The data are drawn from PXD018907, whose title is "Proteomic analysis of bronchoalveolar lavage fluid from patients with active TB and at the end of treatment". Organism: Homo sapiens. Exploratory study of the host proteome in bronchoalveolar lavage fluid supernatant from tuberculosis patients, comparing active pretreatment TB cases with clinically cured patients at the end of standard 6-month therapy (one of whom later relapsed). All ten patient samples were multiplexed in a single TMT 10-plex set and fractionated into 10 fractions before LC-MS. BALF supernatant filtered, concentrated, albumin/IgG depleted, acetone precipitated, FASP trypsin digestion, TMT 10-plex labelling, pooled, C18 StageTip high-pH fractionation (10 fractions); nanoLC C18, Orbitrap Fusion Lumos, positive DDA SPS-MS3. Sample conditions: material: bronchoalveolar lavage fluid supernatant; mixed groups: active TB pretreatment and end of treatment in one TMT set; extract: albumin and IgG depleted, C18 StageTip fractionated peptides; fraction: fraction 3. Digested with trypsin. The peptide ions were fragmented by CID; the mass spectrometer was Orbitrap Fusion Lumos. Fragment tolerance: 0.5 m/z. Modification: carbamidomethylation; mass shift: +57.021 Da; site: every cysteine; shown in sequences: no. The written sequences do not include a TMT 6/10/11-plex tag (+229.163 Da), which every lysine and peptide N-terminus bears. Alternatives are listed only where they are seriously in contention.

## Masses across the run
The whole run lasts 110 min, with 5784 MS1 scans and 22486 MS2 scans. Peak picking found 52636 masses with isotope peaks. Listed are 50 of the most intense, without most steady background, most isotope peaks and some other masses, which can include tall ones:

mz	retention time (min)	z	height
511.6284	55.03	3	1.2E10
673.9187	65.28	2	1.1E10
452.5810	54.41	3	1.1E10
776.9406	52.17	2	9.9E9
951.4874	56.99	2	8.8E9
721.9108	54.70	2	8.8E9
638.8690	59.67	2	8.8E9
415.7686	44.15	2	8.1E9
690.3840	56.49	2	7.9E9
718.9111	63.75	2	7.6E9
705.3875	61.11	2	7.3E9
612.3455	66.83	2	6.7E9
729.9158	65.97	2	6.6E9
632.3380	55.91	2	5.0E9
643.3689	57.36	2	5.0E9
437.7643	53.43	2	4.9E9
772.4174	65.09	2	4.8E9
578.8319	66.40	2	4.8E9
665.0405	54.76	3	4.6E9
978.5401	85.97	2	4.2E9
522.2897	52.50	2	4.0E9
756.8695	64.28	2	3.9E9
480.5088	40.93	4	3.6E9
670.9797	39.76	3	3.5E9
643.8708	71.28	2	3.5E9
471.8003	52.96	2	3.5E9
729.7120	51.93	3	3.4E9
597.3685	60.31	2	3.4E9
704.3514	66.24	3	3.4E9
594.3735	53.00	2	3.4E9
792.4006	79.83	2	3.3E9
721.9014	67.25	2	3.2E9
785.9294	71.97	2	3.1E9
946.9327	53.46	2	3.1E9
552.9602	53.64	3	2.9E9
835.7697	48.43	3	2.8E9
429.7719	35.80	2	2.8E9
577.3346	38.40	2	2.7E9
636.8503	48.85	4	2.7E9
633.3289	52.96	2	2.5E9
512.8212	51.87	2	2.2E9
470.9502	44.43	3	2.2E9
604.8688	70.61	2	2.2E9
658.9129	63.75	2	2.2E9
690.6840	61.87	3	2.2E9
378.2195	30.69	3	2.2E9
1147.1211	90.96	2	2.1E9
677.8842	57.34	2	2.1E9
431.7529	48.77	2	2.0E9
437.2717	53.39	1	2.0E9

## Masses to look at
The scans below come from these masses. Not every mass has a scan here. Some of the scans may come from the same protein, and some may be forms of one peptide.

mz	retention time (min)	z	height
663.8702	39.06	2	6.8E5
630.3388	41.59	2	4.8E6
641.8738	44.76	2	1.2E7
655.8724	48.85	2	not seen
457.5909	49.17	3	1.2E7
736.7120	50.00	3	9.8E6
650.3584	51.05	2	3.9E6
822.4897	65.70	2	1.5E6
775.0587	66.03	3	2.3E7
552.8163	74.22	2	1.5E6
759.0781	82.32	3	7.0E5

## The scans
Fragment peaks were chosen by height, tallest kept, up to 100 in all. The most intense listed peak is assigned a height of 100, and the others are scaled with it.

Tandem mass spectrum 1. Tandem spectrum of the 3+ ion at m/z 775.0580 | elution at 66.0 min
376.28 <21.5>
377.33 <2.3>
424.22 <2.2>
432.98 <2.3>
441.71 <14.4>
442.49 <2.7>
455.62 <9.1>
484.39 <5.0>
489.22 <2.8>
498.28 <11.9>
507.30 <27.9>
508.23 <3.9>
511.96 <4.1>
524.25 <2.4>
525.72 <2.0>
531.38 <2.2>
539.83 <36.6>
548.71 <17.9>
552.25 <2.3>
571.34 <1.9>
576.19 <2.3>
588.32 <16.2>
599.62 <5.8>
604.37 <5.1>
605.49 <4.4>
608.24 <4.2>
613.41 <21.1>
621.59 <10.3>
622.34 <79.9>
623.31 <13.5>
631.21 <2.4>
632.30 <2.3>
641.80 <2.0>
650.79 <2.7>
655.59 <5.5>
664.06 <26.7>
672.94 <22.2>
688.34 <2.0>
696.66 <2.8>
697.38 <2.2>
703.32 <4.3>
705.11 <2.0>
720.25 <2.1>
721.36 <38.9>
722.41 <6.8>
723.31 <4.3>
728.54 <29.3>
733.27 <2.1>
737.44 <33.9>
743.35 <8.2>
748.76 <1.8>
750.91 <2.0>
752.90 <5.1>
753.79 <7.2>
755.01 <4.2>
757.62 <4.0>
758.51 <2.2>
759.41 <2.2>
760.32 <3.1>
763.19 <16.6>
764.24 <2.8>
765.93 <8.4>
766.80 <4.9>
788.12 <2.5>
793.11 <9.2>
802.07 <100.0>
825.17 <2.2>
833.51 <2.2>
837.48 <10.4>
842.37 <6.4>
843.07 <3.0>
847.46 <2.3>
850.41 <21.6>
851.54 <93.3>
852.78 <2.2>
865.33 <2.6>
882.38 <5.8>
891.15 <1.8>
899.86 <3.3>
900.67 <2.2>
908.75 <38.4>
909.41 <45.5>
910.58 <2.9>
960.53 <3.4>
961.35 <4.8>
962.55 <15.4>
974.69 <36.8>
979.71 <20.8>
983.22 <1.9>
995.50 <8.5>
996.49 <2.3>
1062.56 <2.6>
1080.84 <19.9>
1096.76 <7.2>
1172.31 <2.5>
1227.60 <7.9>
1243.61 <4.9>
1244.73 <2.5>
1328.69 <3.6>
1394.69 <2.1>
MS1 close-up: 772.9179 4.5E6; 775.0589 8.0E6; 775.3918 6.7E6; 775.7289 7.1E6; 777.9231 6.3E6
Top hit: GHGATNDLTFTEEVDMK
Estimated confidence: near certain, 99%
From: Inter-alpha-trypsin inhibitor heavy chain H3 (ITIH3, Q06033)
Fragment assignments:
y1	376.28
y1+i	377.33
b2	424.22
b7(2+)	441.71
b8(2+)	498.28
y2	507.30
y2+i	508.23
b9-18(2+)	539.83
b9(2+)	548.71
b4	552.25
y3-18	604.37
b10-18(2+)	613.41
y3	622.34
y3+i	623.31
b11-18(2+)	664.06
b11(2+)	672.94
y4	721.36
y4+i	722.41
b12-18(2+)	728.54
b12(2+)	737.44
b13-18(2+)	793.11
b13(2+)	802.07
y5	850.41
b14(2+)	851.54
b7	882.38
b15(2+)	909.41
y6-17	962.55
b16(2+)	974.69
b8	995.50
b8+i	996.49
y7-18	1062.56
y8	1227.60
b10	1243.61
b10+i	1244.73
y9	1328.69

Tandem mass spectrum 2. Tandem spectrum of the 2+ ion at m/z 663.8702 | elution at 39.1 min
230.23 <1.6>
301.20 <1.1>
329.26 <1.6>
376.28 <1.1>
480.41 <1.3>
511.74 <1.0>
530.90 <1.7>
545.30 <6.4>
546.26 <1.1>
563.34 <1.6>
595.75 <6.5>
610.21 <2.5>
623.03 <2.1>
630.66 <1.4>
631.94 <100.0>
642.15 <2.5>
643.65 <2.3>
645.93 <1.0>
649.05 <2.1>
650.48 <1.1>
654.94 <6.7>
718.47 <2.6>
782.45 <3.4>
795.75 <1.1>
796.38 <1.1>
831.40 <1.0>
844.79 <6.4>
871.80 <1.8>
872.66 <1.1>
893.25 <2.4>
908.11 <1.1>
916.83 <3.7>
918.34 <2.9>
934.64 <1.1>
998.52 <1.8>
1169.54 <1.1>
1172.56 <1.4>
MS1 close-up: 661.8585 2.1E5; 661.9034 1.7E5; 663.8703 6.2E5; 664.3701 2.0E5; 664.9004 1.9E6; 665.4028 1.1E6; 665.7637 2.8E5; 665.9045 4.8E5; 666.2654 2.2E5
Top hit: VTDTASM[Oxidation]K
Estimated confidence: very likely, 90%
From: Phospholipase B-like 1 (PLBD1, Q6P4A8)
Fragment assignments:
y1	376.28
b3	545.30
b3+i	546.26
y3	610.21
prec-18(2+)	654.94
y5	782.45

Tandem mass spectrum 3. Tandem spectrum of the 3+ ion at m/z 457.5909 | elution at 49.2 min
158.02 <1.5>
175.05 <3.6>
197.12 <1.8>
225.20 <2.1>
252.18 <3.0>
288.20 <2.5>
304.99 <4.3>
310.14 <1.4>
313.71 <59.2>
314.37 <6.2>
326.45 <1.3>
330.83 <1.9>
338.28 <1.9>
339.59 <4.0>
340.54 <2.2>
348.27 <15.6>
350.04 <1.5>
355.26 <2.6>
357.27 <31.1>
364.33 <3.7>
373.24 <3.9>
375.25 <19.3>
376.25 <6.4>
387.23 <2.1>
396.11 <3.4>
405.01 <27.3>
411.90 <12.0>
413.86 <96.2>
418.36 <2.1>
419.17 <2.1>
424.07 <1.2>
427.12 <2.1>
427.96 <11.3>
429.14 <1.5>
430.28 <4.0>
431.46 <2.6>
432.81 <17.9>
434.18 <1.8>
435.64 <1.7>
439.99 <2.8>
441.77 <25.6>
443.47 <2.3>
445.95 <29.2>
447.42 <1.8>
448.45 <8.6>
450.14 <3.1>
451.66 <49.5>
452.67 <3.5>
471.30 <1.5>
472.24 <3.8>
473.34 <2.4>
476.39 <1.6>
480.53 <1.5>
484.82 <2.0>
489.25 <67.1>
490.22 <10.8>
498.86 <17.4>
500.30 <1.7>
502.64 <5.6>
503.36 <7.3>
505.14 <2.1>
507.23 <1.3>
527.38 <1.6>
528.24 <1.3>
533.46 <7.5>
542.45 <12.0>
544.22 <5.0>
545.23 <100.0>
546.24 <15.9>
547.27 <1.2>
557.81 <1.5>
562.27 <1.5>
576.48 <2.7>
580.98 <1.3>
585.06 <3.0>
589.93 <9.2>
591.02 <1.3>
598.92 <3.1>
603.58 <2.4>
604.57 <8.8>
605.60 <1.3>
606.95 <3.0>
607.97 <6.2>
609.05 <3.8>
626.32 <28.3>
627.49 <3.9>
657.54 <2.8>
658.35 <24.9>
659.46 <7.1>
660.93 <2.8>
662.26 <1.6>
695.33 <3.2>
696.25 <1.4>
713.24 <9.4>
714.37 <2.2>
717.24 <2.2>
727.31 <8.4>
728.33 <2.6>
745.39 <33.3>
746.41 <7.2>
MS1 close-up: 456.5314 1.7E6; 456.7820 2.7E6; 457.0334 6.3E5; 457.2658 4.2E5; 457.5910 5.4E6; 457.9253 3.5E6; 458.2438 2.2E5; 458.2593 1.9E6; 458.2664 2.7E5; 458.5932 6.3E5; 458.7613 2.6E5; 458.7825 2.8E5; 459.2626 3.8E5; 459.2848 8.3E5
Top hit: SLDLSHNSLR
Estimated confidence: near certain, 99%
From: Monocyte differentiation antigen CD14 (CD14, P08571)
Fragment assignments:
y1	175.05
y2	288.20
y5(2+)	313.71
y6-18(2+)	348.27
y6(2+)	357.27
y3	375.25
y3+i	376.25
y7(2+)	413.86
b2	430.28
b6-18(2+)	432.81
b6(2+)	441.77
prec-18(3+)	451.66
y4-17	472.24
y4	489.25
y4+i	490.22
b7(2+)	498.86
b8(2+)	542.45
b3	545.23
b3+i	546.24
b9-18(2+)	589.93
y5	626.32
y5+i	627.49
b4	658.35
b4+i	659.46
y6	713.24
y6+i	714.37
b5	745.39
b5+i	746.41

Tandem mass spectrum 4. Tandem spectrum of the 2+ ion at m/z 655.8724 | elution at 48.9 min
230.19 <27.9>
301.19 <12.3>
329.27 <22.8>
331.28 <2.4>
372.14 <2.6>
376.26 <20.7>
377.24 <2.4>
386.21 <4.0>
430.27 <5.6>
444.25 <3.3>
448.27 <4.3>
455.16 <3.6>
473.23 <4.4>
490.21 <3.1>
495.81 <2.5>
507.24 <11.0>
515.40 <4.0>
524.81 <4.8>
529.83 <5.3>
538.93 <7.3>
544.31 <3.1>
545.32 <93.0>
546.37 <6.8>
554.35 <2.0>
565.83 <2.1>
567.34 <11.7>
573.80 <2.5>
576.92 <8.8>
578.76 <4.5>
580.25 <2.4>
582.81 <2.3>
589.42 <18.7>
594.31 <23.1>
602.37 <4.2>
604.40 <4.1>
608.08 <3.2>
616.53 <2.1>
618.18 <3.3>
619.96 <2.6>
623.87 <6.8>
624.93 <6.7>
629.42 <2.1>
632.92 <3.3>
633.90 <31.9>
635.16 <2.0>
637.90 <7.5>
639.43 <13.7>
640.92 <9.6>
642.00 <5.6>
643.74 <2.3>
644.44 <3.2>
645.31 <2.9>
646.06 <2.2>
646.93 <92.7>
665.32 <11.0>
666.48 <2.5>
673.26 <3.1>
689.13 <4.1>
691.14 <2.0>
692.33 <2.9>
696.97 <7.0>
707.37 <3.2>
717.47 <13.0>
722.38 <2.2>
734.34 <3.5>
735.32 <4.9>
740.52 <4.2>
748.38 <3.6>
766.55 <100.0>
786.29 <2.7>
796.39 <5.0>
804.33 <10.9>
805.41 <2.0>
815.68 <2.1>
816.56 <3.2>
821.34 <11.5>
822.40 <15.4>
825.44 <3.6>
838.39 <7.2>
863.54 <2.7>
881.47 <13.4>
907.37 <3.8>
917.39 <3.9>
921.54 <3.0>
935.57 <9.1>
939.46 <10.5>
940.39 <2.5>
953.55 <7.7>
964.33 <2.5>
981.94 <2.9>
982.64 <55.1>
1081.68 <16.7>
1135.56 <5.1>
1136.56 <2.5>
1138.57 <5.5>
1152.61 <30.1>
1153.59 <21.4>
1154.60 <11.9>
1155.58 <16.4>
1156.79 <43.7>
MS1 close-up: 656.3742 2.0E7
Against scan 2, the neutral mass is about 16.00 Da lighter. The peaks in common include that scan's b3 and y1. Shifted by that mass: scan 2's y3 to 594.31, y5 to 766.55.
Top hit: VTDTASMK
Estimated confidence: near certain, 99%
From: Phospholipase B-like 1 (PLBD1, Q6P4A8)
Fragment assignments:
a1	301.19
b1	329.27
y1	376.26
y1+i	377.24
b2	430.27
y2	507.24
b3	545.32
b3+i	546.37
y3	594.31
prec-18(2+)	646.93
y4	665.32
y4+i	666.48
b5	717.47
y5-18	748.38
y5	766.55
b6	804.33
b6+i	805.41
y6-18	863.54
y6	881.47
b7-18	917.39
b7	935.57
y7	982.64

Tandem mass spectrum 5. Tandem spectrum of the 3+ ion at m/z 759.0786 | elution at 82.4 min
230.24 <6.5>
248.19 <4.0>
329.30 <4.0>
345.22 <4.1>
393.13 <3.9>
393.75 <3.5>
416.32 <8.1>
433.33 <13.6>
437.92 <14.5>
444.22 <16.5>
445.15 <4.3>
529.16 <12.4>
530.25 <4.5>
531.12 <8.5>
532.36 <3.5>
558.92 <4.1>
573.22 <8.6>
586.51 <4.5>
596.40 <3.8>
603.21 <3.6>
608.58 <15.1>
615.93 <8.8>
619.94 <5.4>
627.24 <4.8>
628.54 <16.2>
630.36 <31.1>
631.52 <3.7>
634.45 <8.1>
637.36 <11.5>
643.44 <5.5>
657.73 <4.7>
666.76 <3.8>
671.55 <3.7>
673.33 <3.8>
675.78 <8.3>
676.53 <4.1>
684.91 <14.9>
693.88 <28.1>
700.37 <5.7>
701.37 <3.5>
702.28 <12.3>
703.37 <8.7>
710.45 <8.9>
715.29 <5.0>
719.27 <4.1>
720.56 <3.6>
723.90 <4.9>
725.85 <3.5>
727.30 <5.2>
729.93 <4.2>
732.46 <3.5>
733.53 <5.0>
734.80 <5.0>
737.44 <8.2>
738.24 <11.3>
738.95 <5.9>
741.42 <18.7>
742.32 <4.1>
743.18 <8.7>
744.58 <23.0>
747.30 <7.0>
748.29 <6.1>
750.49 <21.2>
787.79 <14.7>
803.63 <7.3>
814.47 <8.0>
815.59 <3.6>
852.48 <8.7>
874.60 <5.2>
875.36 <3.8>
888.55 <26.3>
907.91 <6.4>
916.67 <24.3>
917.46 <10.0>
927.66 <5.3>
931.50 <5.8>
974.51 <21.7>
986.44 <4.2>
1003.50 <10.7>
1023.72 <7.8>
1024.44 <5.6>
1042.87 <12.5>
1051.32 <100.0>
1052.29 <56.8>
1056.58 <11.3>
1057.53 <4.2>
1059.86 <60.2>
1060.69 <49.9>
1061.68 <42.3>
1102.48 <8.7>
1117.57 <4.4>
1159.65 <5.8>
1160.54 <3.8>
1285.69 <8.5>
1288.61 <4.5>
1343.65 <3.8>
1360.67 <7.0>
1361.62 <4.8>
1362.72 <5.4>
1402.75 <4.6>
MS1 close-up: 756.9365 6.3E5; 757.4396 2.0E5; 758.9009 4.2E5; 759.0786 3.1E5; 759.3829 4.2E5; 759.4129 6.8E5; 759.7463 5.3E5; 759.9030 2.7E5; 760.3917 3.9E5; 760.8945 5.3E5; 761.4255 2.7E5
Top hit: VDEETQEVLENLKDR
Estimated confidence: near certain, 99%
From: 45 kDa calcium-binding protein (SDF4, Q9BRK5)
Fragment assignments:
b1	329.30
a2	416.32
y5(2+)	437.92
b2	444.22
b2+i	445.15
b7(2+)	531.12
y7(2+)	558.92
b3	573.22
y8(2+)	608.58
y3-17	630.36
y3-17+i	631.52
b4	702.28
y11(2+)	787.79
y5	874.60
y13(2+)	916.67
b6	931.50
y6	1003.50
b14(2+)	1051.32
b8	1159.65
b8+i	1160.54

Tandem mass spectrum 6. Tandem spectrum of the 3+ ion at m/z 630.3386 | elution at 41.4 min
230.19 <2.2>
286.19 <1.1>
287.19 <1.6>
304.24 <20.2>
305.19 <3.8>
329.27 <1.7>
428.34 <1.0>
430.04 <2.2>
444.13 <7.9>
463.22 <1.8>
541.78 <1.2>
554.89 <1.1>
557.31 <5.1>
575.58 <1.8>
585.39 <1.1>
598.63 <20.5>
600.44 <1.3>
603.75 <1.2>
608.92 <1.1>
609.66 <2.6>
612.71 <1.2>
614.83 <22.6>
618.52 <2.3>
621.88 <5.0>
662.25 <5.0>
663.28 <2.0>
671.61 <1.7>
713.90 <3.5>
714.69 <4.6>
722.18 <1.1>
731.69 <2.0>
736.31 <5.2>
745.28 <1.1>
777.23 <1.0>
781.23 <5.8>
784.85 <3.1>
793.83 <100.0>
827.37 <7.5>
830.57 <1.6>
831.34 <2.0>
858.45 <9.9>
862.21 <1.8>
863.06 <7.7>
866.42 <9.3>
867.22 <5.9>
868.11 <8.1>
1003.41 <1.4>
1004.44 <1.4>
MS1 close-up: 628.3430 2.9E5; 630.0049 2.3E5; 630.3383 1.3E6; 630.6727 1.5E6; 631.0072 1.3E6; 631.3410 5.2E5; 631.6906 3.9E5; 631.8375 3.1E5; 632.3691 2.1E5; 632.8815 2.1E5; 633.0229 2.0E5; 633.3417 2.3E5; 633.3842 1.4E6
Top hit: VVTKPEDNEDER
Estimated confidence: near certain, 99%
From: Inter-alpha-trypsin inhibitor heavy chain H3 (ITIH3, Q06033)
Fragment assignments:
y2	304.24
b7(2+)	614.83
y5	662.25
y5+i	663.28
y10(2+)	731.69
y11(2+)	781.23
b10(2+)	793.83
b11(2+)	858.45

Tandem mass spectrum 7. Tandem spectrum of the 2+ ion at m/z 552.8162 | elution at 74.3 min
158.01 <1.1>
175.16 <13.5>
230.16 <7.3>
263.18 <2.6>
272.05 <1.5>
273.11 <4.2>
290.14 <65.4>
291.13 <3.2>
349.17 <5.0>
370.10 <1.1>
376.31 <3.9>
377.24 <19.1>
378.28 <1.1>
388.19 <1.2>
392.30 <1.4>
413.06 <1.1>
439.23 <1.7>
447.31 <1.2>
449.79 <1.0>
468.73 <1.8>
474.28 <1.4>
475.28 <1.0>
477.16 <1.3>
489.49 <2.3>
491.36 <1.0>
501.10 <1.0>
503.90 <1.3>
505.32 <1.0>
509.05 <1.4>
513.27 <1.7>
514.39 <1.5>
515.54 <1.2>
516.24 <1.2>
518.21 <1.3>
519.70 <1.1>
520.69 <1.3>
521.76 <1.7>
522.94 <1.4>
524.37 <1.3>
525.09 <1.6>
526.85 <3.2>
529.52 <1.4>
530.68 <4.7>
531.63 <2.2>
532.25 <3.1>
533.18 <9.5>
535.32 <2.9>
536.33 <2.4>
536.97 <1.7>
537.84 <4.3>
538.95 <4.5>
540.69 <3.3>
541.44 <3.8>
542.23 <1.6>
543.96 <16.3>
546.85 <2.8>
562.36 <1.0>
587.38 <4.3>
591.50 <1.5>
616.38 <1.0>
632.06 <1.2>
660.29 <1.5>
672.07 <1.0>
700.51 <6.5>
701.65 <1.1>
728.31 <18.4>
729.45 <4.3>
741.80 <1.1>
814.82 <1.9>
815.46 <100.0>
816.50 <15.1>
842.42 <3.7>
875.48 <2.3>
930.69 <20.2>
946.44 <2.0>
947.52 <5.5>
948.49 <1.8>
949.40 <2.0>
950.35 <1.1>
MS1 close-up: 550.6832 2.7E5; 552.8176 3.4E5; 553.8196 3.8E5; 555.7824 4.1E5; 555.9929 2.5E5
Top hit: FPIIDDR
Estimated confidence: near certain, 99%
From: Peroxiredoxin-6 (PRDX6, P30041)
Fragment assignments:
y1	175.16
y2-17	273.11
y2	290.14
a1	349.17
b1	377.24
b1+i	378.28
prec-18(2+)	543.96
b3	587.38
b4	700.51
b4+i	701.65
y6	728.31
y6+i	729.45
b5	815.46
b5+i	816.50
b6	930.69

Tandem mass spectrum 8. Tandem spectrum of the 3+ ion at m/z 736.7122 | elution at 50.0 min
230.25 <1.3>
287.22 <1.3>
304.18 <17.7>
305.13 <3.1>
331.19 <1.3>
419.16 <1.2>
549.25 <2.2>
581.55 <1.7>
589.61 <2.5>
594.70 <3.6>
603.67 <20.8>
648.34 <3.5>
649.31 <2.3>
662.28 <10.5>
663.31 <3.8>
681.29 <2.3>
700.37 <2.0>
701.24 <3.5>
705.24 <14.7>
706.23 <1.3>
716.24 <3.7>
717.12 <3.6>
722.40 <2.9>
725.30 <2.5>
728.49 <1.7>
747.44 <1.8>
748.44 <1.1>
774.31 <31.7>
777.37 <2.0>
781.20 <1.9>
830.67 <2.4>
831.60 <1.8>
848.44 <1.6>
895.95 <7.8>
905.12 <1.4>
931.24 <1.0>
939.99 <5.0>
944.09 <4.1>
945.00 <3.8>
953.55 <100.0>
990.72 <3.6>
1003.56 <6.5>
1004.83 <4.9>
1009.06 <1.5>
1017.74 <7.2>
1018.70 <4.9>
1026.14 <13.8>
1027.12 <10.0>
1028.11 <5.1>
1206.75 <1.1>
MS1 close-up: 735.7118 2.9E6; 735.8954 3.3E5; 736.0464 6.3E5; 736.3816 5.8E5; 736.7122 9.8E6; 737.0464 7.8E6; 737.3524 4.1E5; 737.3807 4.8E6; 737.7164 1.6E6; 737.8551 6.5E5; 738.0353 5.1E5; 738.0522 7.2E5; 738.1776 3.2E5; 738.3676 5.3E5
Compared with scan 6, this peptide measures about 319.12 Da heavier. Recurring here: scan 6's y2 and y5. Shifted by that mass, divided by the ion's charge: that scan's b7(2+) to 774.31 (b10(2+) here), b11(2+) to 1017.74 (b14(2+) here).
Top hit: TSMVVTKPEDNEDER
Estimated confidence: near certain, 99%
From: Inter-alpha-trypsin inhibitor heavy chain H3 (ITIH3, Q06033)
Fragment assignments:
y2	304.18
b3	549.25
b7(2+)	603.67
b4	648.34
y5	662.28
y5+i	663.31
y10-18(2+)	722.40
b10(2+)	774.31
b13-18(2+)	944.09
y8	1003.56
b14(2+)	1017.74

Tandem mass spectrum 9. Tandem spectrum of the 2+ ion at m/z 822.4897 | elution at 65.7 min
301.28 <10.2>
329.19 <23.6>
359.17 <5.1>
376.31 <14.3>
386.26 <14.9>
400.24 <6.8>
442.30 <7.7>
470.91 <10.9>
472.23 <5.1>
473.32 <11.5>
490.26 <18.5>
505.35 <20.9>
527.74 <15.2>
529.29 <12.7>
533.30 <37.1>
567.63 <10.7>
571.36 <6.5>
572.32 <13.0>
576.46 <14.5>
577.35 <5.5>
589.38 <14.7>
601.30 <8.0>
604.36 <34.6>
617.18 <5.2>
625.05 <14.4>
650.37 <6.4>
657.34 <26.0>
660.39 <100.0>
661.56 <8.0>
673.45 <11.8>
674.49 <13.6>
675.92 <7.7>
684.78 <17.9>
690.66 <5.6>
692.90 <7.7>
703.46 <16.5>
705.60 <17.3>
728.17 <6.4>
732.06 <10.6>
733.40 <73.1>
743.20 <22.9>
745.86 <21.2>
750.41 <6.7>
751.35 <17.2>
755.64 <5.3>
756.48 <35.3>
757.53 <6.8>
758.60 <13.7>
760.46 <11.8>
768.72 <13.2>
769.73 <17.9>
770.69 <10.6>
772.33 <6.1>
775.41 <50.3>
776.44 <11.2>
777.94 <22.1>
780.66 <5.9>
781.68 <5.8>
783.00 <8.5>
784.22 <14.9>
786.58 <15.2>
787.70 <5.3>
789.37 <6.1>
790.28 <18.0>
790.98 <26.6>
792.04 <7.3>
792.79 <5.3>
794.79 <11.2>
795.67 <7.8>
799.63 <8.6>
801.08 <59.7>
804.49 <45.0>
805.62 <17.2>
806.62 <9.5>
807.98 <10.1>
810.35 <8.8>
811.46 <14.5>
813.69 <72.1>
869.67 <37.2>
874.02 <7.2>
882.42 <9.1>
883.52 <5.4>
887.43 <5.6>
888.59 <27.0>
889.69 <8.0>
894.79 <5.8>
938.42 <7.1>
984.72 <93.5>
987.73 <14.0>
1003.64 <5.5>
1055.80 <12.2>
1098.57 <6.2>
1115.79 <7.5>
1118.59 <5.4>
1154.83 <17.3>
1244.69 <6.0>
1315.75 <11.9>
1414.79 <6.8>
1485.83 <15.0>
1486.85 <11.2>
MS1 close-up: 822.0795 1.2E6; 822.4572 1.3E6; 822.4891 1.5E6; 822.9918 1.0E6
Top hit: VAEQVLN[Deamidated]AVNK
Estimated confidence: near certain, 99%
From: Retinoid-inducible serine carboxypeptidase (SCPEP1, Q9HB40)
Fragment assignments:
a1	301.28
b1	329.19
y1-17	359.17
y1	376.31
b2	400.24
y2-18	472.23
y2-17	473.32
y2	490.26
b3	529.29
y3-18	571.36
y3-17	572.32
y3	589.38
b4	657.34
y4	660.39
y4+i	661.56
b5	756.48
y5	775.41
y5+i	776.44
prec-18(2+)	813.69
b6	869.67
y6	888.59
y6+i	889.69
b7	984.72
y7	987.73
y8-17	1098.57
y8	1115.79
b9	1154.83
y9	1244.69
y10	1315.75

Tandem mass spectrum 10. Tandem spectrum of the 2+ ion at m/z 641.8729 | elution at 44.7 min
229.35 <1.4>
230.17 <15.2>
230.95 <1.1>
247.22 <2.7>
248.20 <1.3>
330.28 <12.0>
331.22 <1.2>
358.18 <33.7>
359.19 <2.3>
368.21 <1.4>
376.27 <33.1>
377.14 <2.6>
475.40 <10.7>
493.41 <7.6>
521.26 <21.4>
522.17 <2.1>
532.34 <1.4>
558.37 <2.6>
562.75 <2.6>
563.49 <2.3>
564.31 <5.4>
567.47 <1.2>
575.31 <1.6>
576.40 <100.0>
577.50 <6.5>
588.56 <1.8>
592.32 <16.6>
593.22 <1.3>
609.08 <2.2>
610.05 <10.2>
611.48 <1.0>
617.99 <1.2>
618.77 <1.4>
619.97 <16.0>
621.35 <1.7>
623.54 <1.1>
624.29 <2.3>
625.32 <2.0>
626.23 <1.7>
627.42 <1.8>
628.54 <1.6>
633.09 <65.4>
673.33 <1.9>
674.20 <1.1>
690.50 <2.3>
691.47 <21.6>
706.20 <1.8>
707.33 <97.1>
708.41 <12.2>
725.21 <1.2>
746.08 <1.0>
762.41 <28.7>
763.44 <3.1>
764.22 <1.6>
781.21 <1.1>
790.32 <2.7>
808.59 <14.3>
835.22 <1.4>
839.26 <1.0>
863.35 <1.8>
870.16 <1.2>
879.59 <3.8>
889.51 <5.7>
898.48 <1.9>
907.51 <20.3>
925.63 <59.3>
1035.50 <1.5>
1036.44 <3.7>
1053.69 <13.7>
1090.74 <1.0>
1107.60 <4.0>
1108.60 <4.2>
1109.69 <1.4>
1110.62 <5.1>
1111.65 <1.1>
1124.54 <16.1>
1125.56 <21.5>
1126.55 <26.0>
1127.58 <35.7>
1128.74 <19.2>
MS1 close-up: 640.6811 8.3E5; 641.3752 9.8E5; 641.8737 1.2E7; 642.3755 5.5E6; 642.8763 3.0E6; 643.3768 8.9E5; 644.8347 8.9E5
Top hit: QYADTVK
Estimated confidence: near certain, 99%
From: Monocyte differentiation antigen CD14 (CD14, P08571)
Fragment assignments:
a1	330.28
b1	358.18
y1	376.27
y1+i	377.14
y2	475.40
a2	493.41
b2	521.26
b2+i	522.17
y3-18	558.37
a3	564.31
y3	576.40
y3+i	577.50
b3	592.32
b3+i	593.22
prec-18(2+)	633.09
y4	691.47
b4	707.33
b4+i	708.41
y5	762.41
y5+i	763.44
b5-18	790.32
b5	808.59
b6-18	889.51
b6	907.51
y6	925.63

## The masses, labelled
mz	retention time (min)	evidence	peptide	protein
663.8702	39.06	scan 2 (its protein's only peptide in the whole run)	VTDTASM[Oxidation]K	PLBD1 (rests on one peptide)
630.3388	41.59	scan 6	VVTKPEDNEDER	ITIH3
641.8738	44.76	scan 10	QYADTVK	CD14
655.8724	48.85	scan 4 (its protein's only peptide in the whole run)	VTDTASMK	PLBD1 (rests on one peptide)
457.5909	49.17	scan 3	SLDLSHNSLR	CD14
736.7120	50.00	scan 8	TSMVVTKPEDNEDER	ITIH3
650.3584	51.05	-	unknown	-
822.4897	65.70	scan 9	VAEQVLN[Deamidated]AVNK	SCPEP1
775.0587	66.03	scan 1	GHGATNDLTFTEEVDMK	ITIH3
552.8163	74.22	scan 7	FPIIDDR	PRDX6
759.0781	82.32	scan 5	VDEETQEVLENLKDR	SDF4

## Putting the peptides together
- Scans 1, 6 and 8: 3 peptides of Inter-alpha-trypsin inhibitor heavy chain H3 (ITIH3, Q06033). These scans cover residues 521-537 and 599-613 of its 890 residues.
- Scans 3 and 10: 2 peptides of Monocyte differentiation antigen CD14 (CD14, P08571). These scans cover residues 81-87 and 253-262 of its 375 residues.